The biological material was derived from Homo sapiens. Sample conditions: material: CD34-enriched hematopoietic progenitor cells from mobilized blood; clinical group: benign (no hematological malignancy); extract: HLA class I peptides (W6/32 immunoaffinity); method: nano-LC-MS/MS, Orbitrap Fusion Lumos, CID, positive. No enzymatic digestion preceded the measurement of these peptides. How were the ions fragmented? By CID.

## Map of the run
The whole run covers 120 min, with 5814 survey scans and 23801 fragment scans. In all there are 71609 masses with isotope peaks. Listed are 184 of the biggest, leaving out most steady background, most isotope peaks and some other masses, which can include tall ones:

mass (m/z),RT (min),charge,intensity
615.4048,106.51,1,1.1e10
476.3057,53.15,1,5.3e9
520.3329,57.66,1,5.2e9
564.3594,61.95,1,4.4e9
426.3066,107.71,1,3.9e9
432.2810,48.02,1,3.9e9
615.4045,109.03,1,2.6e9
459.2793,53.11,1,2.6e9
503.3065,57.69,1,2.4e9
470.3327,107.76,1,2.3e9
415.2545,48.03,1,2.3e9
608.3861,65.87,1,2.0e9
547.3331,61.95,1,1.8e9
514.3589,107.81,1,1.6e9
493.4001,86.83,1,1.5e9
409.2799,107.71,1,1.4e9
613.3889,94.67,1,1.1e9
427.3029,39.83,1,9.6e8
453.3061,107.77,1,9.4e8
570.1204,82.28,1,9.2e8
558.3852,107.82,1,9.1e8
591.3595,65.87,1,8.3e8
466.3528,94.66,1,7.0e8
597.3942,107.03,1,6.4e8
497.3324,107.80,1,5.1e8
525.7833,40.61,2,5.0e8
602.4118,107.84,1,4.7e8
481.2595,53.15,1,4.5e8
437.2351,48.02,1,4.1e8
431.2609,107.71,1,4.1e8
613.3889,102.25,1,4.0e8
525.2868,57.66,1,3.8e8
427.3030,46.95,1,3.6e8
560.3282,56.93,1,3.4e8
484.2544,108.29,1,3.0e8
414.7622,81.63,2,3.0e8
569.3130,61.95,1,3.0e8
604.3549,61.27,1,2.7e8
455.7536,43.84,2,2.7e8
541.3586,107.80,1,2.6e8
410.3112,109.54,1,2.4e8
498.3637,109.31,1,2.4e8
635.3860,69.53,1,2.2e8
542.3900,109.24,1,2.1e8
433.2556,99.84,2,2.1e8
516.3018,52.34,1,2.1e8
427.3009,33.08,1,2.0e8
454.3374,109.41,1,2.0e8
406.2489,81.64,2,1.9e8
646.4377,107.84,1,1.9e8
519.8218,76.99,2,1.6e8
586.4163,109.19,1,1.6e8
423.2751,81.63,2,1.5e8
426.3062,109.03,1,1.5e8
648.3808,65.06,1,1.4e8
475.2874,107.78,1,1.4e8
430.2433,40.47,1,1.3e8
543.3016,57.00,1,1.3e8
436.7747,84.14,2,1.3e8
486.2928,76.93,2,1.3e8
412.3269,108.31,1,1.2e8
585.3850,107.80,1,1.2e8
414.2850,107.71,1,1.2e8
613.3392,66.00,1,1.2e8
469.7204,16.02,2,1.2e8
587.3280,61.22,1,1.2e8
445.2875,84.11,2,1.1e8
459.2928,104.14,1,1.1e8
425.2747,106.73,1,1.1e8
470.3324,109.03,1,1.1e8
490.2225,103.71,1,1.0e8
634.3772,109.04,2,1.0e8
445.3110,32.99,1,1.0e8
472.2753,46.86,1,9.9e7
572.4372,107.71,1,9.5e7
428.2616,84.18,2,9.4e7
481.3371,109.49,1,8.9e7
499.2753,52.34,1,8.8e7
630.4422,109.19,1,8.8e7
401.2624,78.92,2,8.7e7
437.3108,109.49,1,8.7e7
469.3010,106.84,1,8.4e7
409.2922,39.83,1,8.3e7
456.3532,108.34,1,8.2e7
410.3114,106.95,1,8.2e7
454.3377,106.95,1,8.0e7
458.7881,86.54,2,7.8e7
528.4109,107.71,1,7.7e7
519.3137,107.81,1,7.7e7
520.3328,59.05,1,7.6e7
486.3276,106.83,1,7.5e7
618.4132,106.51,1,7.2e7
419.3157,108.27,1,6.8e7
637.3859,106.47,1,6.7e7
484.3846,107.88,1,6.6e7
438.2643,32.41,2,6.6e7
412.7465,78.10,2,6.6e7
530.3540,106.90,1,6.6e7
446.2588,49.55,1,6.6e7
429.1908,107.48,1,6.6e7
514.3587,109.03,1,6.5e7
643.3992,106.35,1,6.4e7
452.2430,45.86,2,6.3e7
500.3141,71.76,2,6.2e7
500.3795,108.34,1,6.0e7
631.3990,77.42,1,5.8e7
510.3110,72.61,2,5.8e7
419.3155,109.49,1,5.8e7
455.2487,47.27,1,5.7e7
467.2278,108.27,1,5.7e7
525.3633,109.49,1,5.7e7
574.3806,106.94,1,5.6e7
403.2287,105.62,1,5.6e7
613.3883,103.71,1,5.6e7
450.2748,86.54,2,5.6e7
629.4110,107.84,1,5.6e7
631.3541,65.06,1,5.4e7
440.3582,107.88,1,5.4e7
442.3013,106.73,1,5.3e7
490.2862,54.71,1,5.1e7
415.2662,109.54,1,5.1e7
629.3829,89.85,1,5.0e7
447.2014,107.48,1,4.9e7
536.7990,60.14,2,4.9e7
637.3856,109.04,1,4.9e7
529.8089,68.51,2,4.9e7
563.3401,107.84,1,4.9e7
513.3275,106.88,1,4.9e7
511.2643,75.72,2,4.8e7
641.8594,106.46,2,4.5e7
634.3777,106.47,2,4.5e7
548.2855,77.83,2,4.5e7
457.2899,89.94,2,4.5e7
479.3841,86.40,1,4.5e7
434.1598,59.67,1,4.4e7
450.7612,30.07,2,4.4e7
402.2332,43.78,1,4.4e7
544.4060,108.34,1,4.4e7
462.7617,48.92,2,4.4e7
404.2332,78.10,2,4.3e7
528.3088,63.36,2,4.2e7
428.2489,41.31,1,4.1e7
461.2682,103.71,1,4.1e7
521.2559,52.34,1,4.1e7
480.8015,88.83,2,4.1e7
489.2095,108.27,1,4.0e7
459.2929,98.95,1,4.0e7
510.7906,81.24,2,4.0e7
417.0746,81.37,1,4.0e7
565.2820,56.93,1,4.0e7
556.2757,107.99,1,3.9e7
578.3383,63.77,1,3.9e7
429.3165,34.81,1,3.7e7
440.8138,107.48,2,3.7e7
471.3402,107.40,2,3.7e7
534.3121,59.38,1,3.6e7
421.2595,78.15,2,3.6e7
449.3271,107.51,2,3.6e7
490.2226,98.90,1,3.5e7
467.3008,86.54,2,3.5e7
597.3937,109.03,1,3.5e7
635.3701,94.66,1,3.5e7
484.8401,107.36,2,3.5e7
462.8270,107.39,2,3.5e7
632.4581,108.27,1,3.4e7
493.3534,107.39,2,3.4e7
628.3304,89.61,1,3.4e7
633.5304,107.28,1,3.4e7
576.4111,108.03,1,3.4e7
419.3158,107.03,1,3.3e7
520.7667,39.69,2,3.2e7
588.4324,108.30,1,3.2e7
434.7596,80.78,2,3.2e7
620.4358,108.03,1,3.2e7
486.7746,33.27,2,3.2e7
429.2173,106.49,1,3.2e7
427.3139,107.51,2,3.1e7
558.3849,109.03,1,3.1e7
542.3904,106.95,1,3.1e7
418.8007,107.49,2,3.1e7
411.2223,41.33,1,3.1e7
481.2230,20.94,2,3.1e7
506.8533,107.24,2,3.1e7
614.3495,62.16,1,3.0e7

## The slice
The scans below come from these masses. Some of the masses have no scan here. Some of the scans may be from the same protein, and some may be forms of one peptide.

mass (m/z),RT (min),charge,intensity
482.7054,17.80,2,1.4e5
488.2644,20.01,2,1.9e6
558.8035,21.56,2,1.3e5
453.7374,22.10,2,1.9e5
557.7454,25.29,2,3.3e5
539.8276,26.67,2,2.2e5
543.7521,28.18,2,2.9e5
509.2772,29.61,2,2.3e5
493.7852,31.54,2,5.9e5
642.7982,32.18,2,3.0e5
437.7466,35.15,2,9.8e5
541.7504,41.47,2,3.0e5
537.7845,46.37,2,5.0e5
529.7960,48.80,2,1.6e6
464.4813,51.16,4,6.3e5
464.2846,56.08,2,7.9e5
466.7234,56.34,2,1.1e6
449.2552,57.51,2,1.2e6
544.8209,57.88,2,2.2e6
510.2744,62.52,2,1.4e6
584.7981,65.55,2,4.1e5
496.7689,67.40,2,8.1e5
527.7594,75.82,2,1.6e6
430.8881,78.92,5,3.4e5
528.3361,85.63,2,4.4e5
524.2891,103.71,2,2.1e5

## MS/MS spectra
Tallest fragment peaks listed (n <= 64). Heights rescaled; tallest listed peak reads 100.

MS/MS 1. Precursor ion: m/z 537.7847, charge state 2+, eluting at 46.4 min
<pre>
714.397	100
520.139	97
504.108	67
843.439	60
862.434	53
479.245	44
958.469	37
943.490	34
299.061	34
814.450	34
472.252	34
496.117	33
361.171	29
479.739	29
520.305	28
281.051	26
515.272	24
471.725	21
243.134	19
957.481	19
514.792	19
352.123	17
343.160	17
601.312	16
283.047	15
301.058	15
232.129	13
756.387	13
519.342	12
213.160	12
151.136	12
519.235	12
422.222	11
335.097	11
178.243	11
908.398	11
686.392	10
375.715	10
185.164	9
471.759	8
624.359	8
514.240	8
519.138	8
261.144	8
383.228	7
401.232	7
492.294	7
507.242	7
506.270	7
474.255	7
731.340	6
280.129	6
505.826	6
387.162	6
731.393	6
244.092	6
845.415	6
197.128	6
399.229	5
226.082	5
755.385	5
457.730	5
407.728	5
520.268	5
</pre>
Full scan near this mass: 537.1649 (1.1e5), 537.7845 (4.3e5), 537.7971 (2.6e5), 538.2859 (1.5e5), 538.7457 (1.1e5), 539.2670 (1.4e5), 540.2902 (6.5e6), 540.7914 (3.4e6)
Peptide matches:
#1 RIMEAIENV (prob. 0.99)
Protein: Pseudouridylate synthase PUS7L (PUS7L, Q9H0K6)
Fragment annotation: 714.397 b6+; 843.439 b7+; 479.245 b8++; 361.171 y3+; 957.481 b8+; 343.160 y3-H2O+; 601.312 b5+; 232.129 y2+; 422.222 b7++; 401.232 b3+; 474.255 y4+

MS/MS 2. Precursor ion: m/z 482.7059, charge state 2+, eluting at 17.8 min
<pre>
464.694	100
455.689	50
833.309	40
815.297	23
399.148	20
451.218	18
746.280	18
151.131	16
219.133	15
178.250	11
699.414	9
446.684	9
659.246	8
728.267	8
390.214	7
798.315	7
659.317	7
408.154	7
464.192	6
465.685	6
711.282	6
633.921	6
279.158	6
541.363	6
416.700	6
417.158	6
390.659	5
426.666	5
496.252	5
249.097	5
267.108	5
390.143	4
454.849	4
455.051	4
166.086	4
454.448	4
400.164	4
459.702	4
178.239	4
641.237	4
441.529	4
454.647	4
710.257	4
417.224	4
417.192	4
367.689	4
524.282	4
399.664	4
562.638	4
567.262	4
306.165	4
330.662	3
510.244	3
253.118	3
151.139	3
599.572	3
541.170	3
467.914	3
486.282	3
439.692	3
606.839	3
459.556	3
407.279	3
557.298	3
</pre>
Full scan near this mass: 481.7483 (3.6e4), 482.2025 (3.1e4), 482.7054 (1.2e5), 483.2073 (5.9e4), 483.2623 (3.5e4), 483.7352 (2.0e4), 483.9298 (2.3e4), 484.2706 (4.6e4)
Peptide matches:
#1 EHMSSSSSL (prob. 0.99)
Protein: Histone deacetylase complex subunit SAP130 (SAP130, Q9H0E3)
Fragment annotation: 833.309 b8+; 815.297 b8-H2O+; 746.280 b7+; 219.133 y2+; 659.246 b6+; 728.267 b7-H2O+; 408.154 b8-H2O++; 417.158 b8++; 249.097 b2-H2O+; 267.108 b2+; 641.237 b6-H2O+; 567.262 y6+; 306.165 y3+

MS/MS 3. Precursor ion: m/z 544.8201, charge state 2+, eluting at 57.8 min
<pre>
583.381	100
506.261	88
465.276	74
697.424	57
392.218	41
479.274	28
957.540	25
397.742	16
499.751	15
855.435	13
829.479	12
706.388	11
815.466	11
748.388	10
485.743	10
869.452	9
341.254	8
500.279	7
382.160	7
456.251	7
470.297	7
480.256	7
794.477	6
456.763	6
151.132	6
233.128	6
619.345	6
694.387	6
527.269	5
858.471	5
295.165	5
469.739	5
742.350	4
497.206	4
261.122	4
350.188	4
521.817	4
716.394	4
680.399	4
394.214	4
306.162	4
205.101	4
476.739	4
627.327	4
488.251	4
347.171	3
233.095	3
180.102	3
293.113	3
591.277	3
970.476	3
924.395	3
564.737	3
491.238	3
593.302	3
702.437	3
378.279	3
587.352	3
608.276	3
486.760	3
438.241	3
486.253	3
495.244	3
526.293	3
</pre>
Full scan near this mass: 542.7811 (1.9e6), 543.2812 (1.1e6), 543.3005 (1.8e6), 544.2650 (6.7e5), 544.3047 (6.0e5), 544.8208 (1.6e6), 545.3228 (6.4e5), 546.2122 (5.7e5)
Peptide matches:
#1 KVIEINPYL (prob. 0.99)
Protein: Proteasome subunit beta type-8 (PSMB8, P28062) (or a close relative)
Fragment annotation: 583.381 b5+; 506.261 y4+; 697.424 b6+; 392.218 y3+; 479.274 b8++; 957.540 b8+; 397.742 b7++; 748.388 y6+; 341.254 b3+; 470.297 b4+; 794.477 b7+; 233.128 int. PY-CO; 619.345 y5+; 295.165 y2+; 261.122 int. PY; 680.399 b6-NH3+; 488.251 y4-H2O+

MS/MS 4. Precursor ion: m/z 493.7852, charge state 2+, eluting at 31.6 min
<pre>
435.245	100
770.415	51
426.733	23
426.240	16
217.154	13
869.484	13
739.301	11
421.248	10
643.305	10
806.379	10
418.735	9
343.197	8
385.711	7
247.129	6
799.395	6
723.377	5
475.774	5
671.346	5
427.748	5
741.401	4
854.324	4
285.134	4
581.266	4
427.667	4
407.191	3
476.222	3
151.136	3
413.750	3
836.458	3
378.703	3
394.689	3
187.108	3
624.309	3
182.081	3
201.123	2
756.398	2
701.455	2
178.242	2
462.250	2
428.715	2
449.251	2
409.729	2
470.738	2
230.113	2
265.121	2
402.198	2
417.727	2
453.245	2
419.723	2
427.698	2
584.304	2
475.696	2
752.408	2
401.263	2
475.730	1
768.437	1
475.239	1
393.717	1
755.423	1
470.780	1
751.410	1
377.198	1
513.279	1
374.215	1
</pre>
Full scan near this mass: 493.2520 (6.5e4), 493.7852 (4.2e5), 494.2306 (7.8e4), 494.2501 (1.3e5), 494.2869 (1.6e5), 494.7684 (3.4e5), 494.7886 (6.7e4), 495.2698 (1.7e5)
Peptide matches:
#1 LRDQSAVVV (prob. 0.99)
Protein: General transcription factor II-I (GTF2I, P78347) (or a close relative)
Fragment annotation: 435.245 b8++; 770.415 b7+; 426.733 b8-NH3++; 426.240 b8-H2O++; 217.154 y2+; 869.484 b8+; 385.711 b7++; 671.346 b6+; 752.408 b7-H2O+; 377.198 b7-NH3++; 513.279 b4+
Likely co-fragmented peptide: TQLPGSSQPA (2+), giving 187.108 y2+; 230.113 b2+; 343.197 b3+; 402.198 y4+; 584.304 b6+; 643.305 y7+; 799.395 b8+

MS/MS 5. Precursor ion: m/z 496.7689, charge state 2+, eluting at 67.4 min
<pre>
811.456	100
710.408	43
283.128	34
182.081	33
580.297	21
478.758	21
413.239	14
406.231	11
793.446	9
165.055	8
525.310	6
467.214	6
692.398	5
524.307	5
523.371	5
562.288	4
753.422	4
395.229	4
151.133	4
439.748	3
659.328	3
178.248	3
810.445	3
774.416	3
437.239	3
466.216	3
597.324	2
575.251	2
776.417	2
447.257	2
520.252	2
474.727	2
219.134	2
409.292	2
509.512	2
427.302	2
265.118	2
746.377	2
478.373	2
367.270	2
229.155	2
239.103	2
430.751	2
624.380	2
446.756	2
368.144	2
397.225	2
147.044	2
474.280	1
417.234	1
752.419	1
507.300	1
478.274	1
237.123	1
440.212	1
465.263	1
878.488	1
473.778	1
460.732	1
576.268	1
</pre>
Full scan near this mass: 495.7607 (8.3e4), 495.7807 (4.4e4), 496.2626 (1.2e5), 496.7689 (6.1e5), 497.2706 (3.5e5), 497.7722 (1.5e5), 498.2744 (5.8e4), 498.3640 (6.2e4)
Peptide matches:
#1 TPTLPSITY (prob. 0.98)
Protein: Msx2-interacting protein (SPEN, Q96T58)
Fragment annotation: 811.456 b8+; 710.408 b7+; 283.128 y2+; 182.081 y1+; 580.297 y5+; 413.239 b4+; 793.446 b8-H2O+; 692.398 b7-H2O+; 562.288 y5-H2O+; 395.229 b4-H2O+; 597.324 b6+; 776.417 y7-H2O+; 265.118 y2-H2O+

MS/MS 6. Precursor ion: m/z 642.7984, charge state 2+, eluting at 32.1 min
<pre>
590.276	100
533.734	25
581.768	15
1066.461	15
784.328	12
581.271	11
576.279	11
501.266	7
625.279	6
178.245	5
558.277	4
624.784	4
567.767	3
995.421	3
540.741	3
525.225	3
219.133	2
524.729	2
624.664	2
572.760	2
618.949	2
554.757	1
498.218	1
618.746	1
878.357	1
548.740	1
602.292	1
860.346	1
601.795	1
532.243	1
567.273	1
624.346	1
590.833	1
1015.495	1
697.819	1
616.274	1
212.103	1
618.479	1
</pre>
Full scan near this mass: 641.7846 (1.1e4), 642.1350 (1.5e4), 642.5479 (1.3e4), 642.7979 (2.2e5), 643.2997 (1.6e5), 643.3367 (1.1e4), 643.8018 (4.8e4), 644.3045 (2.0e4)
Peptide matches:
#1 VAHVDDM[Oxidation]PNALS (prob. 0.90)
Protein: Hemoglobin subunit alpha (HBA1, P69905) (or a close relative)
Fragment annotation: 590.276 b11++; 533.734 b10++; 581.768 b11-NH3++; 1066.461 b10+; 784.328 b7+; 581.271 b11-H2O++; 501.266 y5+; 995.421 b9+; 525.225 b10-NH3++; 219.133 y2+; 524.729 b10-H2O++; 498.218 b9++; 878.357 y8+; 548.740 y10-H2O++; 860.346 y8-H2O+; 212.103 int. PN

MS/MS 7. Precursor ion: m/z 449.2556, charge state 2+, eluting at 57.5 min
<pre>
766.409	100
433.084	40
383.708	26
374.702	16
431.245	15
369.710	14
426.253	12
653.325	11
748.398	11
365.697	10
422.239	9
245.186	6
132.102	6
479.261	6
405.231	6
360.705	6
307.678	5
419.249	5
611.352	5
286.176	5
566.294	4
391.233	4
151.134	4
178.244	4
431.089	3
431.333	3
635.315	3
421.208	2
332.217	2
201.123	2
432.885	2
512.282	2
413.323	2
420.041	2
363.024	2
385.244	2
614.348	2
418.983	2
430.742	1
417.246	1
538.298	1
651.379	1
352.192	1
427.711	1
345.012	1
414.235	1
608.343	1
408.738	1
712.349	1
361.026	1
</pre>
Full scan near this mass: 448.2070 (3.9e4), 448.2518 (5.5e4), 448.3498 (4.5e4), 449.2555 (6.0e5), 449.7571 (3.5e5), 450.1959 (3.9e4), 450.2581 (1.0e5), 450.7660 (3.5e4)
Peptide matches:
#1 IDHISSLL (prob. 0.60)
#2 LHDISSLL (prob. 0.20)
Protein: Protein zyg-11 homolog B (ZYG11B, Q9C0D3), if the peptide is right
Fragment annotation (first sequence): 766.409 b7+; 383.708 b7++; 374.702 b7-H2O++; 653.325 b6+; 748.398 b7-H2O+; 245.186 y2+; 132.102 y1+; 479.261 b4+; 419.249 y4+; 566.294 b5+; 635.315 b6-H2O+; 332.217 y3+; 201.123 a2+; 538.298 a5+; 651.379 y6-H2O+

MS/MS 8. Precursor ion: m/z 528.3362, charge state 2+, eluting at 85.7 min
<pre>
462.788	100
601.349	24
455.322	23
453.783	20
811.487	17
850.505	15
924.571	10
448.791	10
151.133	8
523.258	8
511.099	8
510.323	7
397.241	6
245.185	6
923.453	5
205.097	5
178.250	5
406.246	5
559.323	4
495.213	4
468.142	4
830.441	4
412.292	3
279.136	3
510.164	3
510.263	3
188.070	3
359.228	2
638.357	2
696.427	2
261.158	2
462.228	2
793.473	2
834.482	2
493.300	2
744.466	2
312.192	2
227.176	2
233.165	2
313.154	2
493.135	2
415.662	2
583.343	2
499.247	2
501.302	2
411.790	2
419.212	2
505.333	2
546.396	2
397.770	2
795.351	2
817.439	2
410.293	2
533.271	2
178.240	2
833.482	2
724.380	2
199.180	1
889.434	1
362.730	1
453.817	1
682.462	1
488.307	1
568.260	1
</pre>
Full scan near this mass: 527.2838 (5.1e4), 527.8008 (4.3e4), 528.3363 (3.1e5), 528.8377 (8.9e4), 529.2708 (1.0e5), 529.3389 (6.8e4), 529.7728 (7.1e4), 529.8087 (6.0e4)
Peptide matches:
#1 MRLSLPLLL (prob. 0.90)
Protein: Marginal zone B- and B1-cell-specific protein (MZB1, Q8WU39)
Fragment annotation: 462.788 b8++; 601.349 b5+; 455.322 y4+; 453.783 b8-H2O++; 811.487 b7+; 924.571 b8+; 397.241 b7-H2O++; 245.185 y2+; 406.246 b7++; 793.473 b7-H2O+; 227.176 y2-H2O+; 583.343 b5-H2O+

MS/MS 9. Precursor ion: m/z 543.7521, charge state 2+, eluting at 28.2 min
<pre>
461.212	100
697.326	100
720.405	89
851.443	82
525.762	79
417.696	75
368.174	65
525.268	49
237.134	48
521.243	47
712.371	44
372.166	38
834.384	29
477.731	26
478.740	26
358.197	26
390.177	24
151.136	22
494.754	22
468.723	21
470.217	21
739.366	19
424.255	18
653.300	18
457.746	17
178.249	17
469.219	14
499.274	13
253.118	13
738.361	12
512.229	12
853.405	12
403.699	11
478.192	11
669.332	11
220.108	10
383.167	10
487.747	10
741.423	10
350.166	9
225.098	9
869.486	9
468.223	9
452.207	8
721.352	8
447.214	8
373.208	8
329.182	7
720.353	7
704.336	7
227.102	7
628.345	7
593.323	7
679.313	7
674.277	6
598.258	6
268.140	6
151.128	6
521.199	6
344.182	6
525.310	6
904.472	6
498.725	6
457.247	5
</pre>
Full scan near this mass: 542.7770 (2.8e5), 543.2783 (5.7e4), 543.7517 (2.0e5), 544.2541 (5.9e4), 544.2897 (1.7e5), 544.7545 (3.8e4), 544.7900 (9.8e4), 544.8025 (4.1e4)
Peptide matches:
#1 [Gln->pyro-Glu]-QRDNTVHSF (prob. 0.99)
Protein: Probable ATP-dependent RNA helicase DDX52 (DDX52, Q9Y2R4)
Fragment annotation: 461.212 b8++; 697.326 b6+; 417.696 b7++; 372.166 y3-H2O+; 834.384 b7+; 390.177 y3+; 253.118 y2+; 669.332 a6+; 383.167 b3+; 452.207 b8-H2O++; 704.336 y6+; 679.313 b6-H2O+; 598.258 b5+; 268.140 b2+

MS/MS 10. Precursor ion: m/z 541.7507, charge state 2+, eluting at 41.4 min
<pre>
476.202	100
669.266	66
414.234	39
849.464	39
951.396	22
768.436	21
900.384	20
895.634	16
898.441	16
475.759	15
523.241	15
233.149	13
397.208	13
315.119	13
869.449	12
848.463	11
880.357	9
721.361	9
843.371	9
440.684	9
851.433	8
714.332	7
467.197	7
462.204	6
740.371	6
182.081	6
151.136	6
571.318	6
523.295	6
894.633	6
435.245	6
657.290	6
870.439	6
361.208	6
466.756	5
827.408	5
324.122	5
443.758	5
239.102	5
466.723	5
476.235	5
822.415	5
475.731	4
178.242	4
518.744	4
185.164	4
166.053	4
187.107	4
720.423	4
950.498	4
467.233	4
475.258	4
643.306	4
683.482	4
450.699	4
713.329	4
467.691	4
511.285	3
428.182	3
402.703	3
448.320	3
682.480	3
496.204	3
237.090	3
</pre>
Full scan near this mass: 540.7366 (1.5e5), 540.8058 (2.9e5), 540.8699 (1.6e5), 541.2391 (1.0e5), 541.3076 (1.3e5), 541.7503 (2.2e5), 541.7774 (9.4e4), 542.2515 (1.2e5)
Peptide matches:
#1 AHVDDMPNAL (prob. 0.90)
Protein: Hemoglobin subunit alpha (HBA1, P69905) (or a close relative)
Fragment annotation: 476.202 b9++; 669.266 b6+; 414.234 y4+; 951.396 b9+; 397.208 y4-NH3+; 880.357 b8+; 440.684 b8++; 467.197 b9-H2O++; 467.691 b9-NH3++

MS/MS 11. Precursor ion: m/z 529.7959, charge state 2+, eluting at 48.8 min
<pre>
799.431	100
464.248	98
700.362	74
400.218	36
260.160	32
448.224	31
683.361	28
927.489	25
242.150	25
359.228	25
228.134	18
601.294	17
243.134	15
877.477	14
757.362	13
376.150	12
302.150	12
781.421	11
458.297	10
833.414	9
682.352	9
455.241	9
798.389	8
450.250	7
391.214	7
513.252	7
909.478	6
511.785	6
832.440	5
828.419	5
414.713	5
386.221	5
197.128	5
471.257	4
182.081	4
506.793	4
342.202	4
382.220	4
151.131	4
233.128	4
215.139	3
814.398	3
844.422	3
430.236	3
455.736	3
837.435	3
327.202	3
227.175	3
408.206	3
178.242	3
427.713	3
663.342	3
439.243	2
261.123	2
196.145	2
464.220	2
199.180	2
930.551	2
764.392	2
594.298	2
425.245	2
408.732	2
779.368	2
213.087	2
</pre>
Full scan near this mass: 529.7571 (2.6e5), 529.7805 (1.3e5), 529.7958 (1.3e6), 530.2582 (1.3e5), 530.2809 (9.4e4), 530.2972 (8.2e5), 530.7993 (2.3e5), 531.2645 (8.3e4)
Peptide matches:
#1 ERSDIVVQI (prob. 0.99)
Protein: Large subunit GTPase 1 homolog (LSG1, Q9H089)
Fragment annotation: 799.431 b7+; 464.248 b8++; 700.362 b6+; 400.218 b7++; 260.160 y2+; 927.489 b8+; 242.150 y2-H2O+; 359.228 y3+; 228.134 int. VQ; 601.294 b5+; 243.134 y2-NH3+; 781.421 b7-H2O+; 458.297 y4+; 682.352 b6-H2O+; 455.241 b8-H2O++; 391.214 b7-H2O++; 909.478 b8-H2O+; 342.202 y3-NH3+; 455.736 b8-NH3++; 327.202 int. VVQ

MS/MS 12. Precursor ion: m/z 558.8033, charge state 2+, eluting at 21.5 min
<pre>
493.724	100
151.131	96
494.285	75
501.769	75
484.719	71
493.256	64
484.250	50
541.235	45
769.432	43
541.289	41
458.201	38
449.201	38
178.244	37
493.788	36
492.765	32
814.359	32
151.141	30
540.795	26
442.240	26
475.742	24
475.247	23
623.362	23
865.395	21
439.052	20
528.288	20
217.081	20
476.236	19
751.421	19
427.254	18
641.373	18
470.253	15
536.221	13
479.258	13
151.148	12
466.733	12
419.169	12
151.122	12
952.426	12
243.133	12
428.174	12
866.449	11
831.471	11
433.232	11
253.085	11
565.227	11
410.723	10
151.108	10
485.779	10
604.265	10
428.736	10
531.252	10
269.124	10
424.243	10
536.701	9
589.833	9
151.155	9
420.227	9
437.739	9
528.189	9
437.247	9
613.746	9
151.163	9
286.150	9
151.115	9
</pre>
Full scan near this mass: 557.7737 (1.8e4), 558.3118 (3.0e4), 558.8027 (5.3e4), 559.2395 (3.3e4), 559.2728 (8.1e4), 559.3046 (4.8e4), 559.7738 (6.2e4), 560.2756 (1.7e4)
Peptide matches:
#1 ERNKIQSEL (prob. 0.99)
Protein: Centrosomal protein of 83 kDa (CEP83, Q9Y592)
Fragment annotation: 494.285 y8++; 493.256 b8++; 484.250 b8-H2O++; 769.432 b6+; 623.362 b5-H2O+; 528.288 b4+; 476.236 y4+; 751.421 b6-H2O+; 641.373 b5+; 243.133 y2-H2O+; 428.736 b7++; 269.124 b2-NH3+; 420.227 b7-NH3++; 286.150 b2+

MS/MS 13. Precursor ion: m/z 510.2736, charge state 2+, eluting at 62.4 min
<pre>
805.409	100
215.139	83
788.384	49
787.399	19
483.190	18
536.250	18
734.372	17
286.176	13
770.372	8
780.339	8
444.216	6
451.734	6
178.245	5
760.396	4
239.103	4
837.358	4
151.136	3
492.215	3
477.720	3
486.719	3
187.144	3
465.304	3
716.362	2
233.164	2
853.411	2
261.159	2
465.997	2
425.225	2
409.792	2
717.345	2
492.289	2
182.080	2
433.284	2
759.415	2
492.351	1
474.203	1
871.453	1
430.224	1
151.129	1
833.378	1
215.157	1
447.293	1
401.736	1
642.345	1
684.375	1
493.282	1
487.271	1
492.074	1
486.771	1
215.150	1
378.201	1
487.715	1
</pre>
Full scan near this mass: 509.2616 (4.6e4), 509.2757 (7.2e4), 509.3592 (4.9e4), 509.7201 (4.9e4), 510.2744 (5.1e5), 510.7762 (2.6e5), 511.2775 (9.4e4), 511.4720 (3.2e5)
Peptide matches:
#1 TIYENLAPV (prob. 0.99)
Protein: Receptor-type tyrosine-protein phosphatase eta (PTPRJ, Q12913)
Fragment annotation: 805.409 b7+; 215.139 b2+; 788.384 b7-NH3+; 787.399 b7-H2O+; 734.372 b6+; 286.176 y3+; 187.144 a2+; 716.362 b6-H2O+; 717.345 b6-NH3+; 642.345 y6+; 378.201 b3+

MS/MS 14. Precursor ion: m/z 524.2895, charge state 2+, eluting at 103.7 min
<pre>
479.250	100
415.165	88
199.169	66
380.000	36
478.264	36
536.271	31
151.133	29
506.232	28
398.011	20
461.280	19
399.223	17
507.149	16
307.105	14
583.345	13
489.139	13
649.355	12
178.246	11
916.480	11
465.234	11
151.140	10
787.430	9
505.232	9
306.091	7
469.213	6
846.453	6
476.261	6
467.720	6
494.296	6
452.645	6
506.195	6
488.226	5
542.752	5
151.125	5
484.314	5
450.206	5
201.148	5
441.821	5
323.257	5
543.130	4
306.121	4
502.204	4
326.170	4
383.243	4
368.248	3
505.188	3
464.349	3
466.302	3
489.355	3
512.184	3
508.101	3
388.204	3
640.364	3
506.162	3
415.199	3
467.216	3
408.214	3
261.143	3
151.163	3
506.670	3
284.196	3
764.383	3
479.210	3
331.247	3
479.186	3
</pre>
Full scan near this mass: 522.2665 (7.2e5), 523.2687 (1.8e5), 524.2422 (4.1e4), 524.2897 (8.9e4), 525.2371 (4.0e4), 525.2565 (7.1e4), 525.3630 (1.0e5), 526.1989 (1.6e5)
Peptide matches:
#1 GILDIAGFEI (prob. 0.99)
Protein: Myosin-9 (MYH9, P35579) (or a close relative)
Fragment annotation: 536.271 y5+; 399.223 b4+; 583.345 b6+; 649.355 y6+; 916.480 b9+; 465.234 y4+; 787.430 b8+; 494.296 b5-H2O+; 640.364 b7+; 408.214 y3+; 261.143 y2+; 284.196 b3+; 764.383 y7+

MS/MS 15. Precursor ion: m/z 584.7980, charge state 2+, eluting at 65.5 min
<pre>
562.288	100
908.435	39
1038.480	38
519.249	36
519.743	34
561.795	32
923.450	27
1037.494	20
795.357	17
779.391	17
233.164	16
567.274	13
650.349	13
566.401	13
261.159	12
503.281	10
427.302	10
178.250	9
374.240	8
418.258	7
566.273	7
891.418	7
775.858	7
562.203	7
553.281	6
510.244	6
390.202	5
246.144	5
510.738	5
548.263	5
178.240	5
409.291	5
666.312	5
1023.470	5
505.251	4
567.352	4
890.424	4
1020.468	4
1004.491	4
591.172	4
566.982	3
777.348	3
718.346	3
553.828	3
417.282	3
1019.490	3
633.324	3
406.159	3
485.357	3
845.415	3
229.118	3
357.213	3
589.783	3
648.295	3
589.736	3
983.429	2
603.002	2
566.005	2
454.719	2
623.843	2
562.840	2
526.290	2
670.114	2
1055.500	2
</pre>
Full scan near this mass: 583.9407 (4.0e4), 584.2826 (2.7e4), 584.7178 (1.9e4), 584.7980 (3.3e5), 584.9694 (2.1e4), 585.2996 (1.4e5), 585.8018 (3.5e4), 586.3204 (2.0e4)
Peptide matches:
#1 FLEEFEKNL (prob. 0.99)
Protein: Rap guanine nucleotide exchange factor 6 (RAPGEF6, Q8TEU7)
Fragment annotation: 908.435 y7+; 519.249 b4+; 923.450 b7+; 1037.494 b8+; 795.357 b6+; 779.391 y6+; 233.164 a2+; 650.349 y5+; 261.159 b2+; 503.281 y4+; 374.240 y3+; 891.418 y7-NH3+; 510.244 b8-H2O++; 390.202 b3+; 246.144 y2+; 510.738 b8-NH3++; 666.312 b5+; 890.424 y7-H2O+; 1020.468 b8-NH3+; 1004.491 y8-NH3+; 777.348 b6-H2O+; 1019.490 b8-H2O+; 633.324 y5-NH3+; 406.159 int. EEF; 229.118 y2-NH3+; 357.213 y3-NH3+; 648.295 b5-H2O+; 454.719 y7++

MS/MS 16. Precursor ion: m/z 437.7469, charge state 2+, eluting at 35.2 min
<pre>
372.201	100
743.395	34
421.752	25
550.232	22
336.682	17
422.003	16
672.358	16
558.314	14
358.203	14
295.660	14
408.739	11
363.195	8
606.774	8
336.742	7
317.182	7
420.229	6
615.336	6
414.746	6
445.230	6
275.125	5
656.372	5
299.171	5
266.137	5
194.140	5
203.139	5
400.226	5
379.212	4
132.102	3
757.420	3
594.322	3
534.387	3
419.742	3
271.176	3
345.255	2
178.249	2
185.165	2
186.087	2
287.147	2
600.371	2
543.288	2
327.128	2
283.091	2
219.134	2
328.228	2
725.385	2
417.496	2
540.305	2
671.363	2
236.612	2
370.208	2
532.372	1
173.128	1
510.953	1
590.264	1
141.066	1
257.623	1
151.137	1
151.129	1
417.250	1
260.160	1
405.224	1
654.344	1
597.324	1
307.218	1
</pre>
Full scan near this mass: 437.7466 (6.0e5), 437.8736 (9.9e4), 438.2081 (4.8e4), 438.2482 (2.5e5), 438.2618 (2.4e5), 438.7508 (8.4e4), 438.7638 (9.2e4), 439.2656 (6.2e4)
Peptide matches:
#1 HHGLLGGAL (prob. 0.99)
Protein: Ubiquitin-conjugating enzyme E2 J2 (UBE2J2, Q8N2K1)
Fragment annotation: 372.201 b8++; 743.395 b8+; 336.682 b7++; 672.358 b7+; 558.314 b5+; 363.195 b8-H2O++; 317.182 y4+; 615.336 b6+; 445.230 b4+; 275.125 b2+; 299.171 y4-H2O+; 203.139 y2+; 132.102 y1+; 186.087 int. GGA; 600.371 y7+; 725.385 b8-H2O+; 540.305 b5-H2O+; 260.160 y3+; 654.344 b7-H2O+; 597.324 b6-H2O+

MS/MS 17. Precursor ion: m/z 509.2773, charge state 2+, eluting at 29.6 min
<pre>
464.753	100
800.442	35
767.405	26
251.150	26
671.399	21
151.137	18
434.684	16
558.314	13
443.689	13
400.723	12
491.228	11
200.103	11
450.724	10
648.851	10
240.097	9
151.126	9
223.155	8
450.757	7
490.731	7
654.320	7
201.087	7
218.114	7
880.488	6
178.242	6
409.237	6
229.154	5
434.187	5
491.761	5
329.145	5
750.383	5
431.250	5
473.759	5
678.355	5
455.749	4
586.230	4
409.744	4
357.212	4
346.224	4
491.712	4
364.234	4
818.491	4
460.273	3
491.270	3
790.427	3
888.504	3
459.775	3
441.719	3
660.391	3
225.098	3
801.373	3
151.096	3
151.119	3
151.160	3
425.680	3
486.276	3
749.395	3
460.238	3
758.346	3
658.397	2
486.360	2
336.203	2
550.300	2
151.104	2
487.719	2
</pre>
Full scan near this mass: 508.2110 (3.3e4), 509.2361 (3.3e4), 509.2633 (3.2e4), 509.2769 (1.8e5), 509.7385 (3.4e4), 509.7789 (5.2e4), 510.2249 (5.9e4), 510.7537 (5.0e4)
Peptide matches:
#1 HLLGHLEQA (prob. 0.99)
Protein: PR domain zinc finger protein 15 (PRDM15, P57071)
Fragment annotation: 464.753 b8++; 800.442 b7+; 767.405 y7+; 251.150 b2+; 671.399 b6+; 558.314 b5+; 400.723 b7++; 200.103 y2-H2O+; 223.155 a2+; 654.320 y6+; 201.087 y2-NH3+; 218.114 y2+; 880.488 y8+; 329.145 y3-H2O+; 750.383 y7-NH3+; 455.749 b8-H2O++; 346.224 b3-H2O+; 364.234 b3+; 749.395 y7-H2O+; 460.238 y4+; 336.203 b6++

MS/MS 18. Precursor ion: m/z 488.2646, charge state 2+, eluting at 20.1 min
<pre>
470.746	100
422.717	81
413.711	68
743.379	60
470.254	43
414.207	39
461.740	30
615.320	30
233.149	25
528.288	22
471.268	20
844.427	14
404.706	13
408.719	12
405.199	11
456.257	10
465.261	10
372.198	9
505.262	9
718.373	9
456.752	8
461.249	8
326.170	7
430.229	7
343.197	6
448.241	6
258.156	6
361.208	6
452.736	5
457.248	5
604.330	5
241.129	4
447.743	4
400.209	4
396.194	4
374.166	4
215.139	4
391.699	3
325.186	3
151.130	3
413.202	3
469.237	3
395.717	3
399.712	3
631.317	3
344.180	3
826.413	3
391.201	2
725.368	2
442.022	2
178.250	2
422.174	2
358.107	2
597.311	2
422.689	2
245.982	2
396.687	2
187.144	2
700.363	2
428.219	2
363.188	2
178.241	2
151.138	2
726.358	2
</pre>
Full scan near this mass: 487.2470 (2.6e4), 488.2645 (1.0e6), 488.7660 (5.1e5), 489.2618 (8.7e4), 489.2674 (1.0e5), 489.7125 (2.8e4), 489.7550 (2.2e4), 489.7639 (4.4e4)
Peptide matches:
#1 TRNVGSQTL (prob. 0.99)
Protein: Integrin alpha-IIb (ITGA2B, P08514)
Fragment annotation: 422.717 b8++; 413.711 b8-H2O++; 743.379 b7+; 414.207 b8-NH3++; 615.320 b6+; 233.149 y2+; 528.288 b5+; 471.268 b4+; 844.427 b8+; 372.198 b3+; 505.262 y5+; 718.373 y7+; 430.229 y4-H2O+; 343.197 y3-H2O+; 448.241 y4+; 258.156 b2+; 361.208 y3+; 604.330 y6+; 241.129 b2-NH3+; 374.166 int. GSQT; 215.139 y2-H2O+; 344.180 y3-NH3+; 826.413 b8-H2O+; 725.368 b7-H2O+; 597.311 b6-H2O+; 700.363 y7-H2O+; 363.188 b7-H2O++; 726.358 b7-NH3+

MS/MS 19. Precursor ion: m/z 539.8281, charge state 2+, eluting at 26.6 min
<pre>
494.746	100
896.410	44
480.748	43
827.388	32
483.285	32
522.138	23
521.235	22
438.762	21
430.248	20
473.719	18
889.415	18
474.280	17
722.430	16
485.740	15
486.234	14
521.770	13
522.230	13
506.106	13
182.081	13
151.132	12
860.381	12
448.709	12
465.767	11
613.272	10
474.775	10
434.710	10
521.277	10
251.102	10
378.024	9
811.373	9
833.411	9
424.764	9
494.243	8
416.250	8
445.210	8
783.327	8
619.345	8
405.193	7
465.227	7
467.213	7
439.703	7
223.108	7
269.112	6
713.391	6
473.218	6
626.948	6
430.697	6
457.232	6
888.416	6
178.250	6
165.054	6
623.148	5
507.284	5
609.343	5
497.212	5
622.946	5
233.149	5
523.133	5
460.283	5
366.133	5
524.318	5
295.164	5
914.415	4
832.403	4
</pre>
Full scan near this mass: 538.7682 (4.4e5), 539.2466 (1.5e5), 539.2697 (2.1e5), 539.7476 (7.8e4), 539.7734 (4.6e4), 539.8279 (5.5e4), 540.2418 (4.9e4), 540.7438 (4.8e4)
Peptide matches:
#1 RRIEIAHAL (prob. 0.90)
Protein: Homeobox protein Hox-B5 (HOXB5, P09067) (or a close relative)
Fragment annotation: 438.762 b7++; 430.248 b7-NH3++; 474.280 b8++; 722.430 b6-NH3+; 465.767 b8-NH3++; 524.318 y5+

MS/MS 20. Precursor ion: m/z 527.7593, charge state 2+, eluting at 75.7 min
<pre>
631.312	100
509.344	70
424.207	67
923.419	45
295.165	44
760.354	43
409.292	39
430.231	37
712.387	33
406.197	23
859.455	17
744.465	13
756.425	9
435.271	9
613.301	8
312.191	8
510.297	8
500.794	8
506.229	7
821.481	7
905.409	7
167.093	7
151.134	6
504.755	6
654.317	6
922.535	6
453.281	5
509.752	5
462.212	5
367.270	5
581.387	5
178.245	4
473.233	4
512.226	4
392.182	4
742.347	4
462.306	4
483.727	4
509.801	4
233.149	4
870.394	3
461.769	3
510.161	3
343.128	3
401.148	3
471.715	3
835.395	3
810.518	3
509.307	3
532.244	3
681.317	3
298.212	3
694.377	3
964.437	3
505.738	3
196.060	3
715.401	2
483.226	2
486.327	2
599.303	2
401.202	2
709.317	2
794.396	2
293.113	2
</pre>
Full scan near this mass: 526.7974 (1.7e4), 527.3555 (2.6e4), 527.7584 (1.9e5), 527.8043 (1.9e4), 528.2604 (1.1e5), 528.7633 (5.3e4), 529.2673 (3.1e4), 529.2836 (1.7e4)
Peptide matches:
#1 ALSEMVEYI (prob. 0.99)
Protein: Serine/threonine-protein phosphatase 2A 56 kDa regulatory subunit gamma isoform (PPP2R5C, Q13362)
Fragment annotation: 631.312 b6+; 424.207 y3+; 923.419 b8+; 295.165 y2+; 760.354 b7+; 406.197 y3-H2O+; 613.301 b6-H2O+; 905.409 b8-H2O+; 654.317 y5+; 392.182 int. VEY; 742.347 b7-H2O+; 870.394 y7+; 532.244 b5+; 401.202 b4+; 293.113 int. EY

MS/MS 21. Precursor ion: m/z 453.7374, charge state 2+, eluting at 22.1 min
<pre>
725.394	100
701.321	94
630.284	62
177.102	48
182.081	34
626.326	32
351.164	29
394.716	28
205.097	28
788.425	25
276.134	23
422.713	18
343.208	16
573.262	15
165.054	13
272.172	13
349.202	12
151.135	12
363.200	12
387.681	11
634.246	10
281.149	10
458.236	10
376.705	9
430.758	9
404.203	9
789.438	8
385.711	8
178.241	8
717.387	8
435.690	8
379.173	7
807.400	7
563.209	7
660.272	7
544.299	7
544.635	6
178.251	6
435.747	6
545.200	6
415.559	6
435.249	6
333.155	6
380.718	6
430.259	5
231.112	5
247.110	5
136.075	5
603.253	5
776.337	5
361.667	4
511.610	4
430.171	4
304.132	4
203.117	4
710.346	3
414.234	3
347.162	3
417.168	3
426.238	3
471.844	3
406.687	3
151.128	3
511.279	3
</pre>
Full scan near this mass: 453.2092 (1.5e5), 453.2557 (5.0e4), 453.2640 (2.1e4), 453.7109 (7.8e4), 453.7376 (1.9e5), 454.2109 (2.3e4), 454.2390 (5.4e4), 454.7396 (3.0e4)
Peptide matches:
#1 VPRSGEVY (prob. 0.99)
Protein: HLA class II histocompatibility antigen, DR beta 4 chain (HLA-DRB4, P13762) (or a close relative)
Fragment annotation: 725.394 b7+; 182.081 y1+; 626.326 b6+; 363.200 b7++; 281.149 y2+; 404.203 y7++; 807.400 y7+; 136.075 immonium Y; 710.346 y6+; 347.162 y6-NH3++
Likely co-fragmented peptide: GFAGDDAPR (2+), giving 205.097 b2+; 272.172 y2+; 276.134 b3+; 333.155 b4+; 343.208 y3+; 458.236 y4+; 563.209 b6+; 573.262 y5+; 630.284 y6+; 634.246 b7+; 701.321 y7+

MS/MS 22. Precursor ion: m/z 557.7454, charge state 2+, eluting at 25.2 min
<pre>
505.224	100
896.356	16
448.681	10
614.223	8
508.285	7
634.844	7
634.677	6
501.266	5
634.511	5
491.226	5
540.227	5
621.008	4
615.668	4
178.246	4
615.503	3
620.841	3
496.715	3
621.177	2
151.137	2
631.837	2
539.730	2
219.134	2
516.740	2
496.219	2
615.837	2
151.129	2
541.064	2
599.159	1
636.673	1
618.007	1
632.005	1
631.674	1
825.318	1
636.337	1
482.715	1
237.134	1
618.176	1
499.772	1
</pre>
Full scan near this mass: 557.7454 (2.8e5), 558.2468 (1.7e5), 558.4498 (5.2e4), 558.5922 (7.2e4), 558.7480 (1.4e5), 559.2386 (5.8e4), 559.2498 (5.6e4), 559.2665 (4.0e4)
Relative to scan 6, the neutral mass is about 170.11 Da lighter. Shared peaks include scan 6's y2+ and y5+. Shifted by that mass, divided by the ion's charge: scan 6's b7+ to 614.223 (b5+ here), b9+ to 825.318 (b7+ here), b10+ to 896.356 (b8+ here), b10++ to 448.681 (b8++ here), b11++ to 505.224 (b9++ here).
Peptide matches:
#1 HVDDM[Oxidation]PNALS (prob. 0.99)
Protein: Hemoglobin subunit alpha (HBA1, P69905) (or a close relative)
Fragment annotation: 505.224 b9++; 896.356 b8+; 448.681 b8++; 614.223 b5+; 501.266 y5+; 496.715 b9-NH3++; 219.134 y2+; 496.219 b9-H2O++; 825.318 b7+; 237.134 b2+

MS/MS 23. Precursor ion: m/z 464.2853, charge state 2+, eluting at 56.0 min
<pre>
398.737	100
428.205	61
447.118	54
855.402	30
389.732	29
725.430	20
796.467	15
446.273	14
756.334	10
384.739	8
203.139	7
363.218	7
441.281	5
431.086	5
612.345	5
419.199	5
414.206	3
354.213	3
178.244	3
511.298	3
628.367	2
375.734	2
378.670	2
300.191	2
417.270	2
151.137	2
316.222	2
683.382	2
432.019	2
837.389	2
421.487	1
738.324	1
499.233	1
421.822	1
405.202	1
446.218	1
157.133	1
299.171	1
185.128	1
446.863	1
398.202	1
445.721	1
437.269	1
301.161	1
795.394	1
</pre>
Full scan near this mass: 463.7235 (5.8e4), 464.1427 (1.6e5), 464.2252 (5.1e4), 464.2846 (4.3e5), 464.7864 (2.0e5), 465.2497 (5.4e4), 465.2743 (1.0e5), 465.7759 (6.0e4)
Peptide matches:
#1 GRSPLTLAL (prob. 0.95)
Protein: Midnolin (MIDN, Q504T8)
Fragment annotation: 398.737 b8++; 389.732 b8-H2O++; 725.430 b7+; 796.467 b8+; 203.139 y2+; 363.218 b7++; 612.345 b6+; 354.213 b7-H2O++; 511.298 b5+; 417.270 y4+; 316.222 y3+; 185.128 y2-H2O+; 301.161 b3+

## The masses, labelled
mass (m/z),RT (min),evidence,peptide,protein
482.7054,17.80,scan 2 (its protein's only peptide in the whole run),EHMSSSSSL,SAP130 (rests on one peptide)
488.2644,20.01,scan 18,TRNVGSQTL,ITGA2B
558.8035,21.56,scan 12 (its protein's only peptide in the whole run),ERNKIQSEL,CEP83 (rests on one peptide)
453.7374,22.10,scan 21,VPRSGEVY,HLA-DRB4 (or a close relative)
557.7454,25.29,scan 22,HVDDM[Oxidation]PNALS,HBA1 (or a close relative)
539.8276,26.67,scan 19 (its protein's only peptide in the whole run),RRIEIAHAL,HOXB5 (or a close relative) (rests on one peptide)
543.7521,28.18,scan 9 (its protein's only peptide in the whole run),[Gln->pyro-Glu]-QRDNTVHSF,DDX52 (rests on one peptide)
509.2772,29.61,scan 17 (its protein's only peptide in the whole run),HLLGHLEQA,PRDM15 (rests on one peptide)
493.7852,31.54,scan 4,LRDQSAVVV,GTF2I (or a close relative)
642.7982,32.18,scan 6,VAHVDDM[Oxidation]PNALS,HBA1 (or a close relative)
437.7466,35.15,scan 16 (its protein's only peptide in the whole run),HHGLLGGAL,UBE2J2 (rests on one peptide)
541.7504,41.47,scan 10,AHVDDMPNAL,HBA1 (or a close relative)
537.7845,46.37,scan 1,RIMEAIENV,PUS7L
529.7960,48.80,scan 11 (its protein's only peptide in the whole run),ERSDIVVQI,LSG1 (rests on one peptide)
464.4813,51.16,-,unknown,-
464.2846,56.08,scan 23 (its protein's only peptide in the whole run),GRSPLTLAL,MIDN (rests on one peptide)
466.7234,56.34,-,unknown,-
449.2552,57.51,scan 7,IDHISSLL (uncertain),"ZYG11B, if the peptide is right"
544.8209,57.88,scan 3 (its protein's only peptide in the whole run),KVIEINPYL,PSMB8 (or a close relative) (rests on one peptide)
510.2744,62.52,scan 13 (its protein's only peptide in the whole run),TIYENLAPV,PTPRJ (rests on one peptide)
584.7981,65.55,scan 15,FLEEFEKNL,RAPGEF6
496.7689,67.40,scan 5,TPTLPSITY,SPEN
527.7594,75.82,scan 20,ALSEMVEYI,PPP2R5C
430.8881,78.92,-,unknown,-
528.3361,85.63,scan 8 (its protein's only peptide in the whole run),MRLSLPLLL,MZB1 (rests on one peptide)
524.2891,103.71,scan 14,GILDIAGFEI,MYH9 (or a close relative)

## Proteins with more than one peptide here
- Scans 6, 10 and 22: 3 peptides of Hemoglobin subunit alpha (HBA1, P69905). These scans cover residues 71-82 of its 142 residues.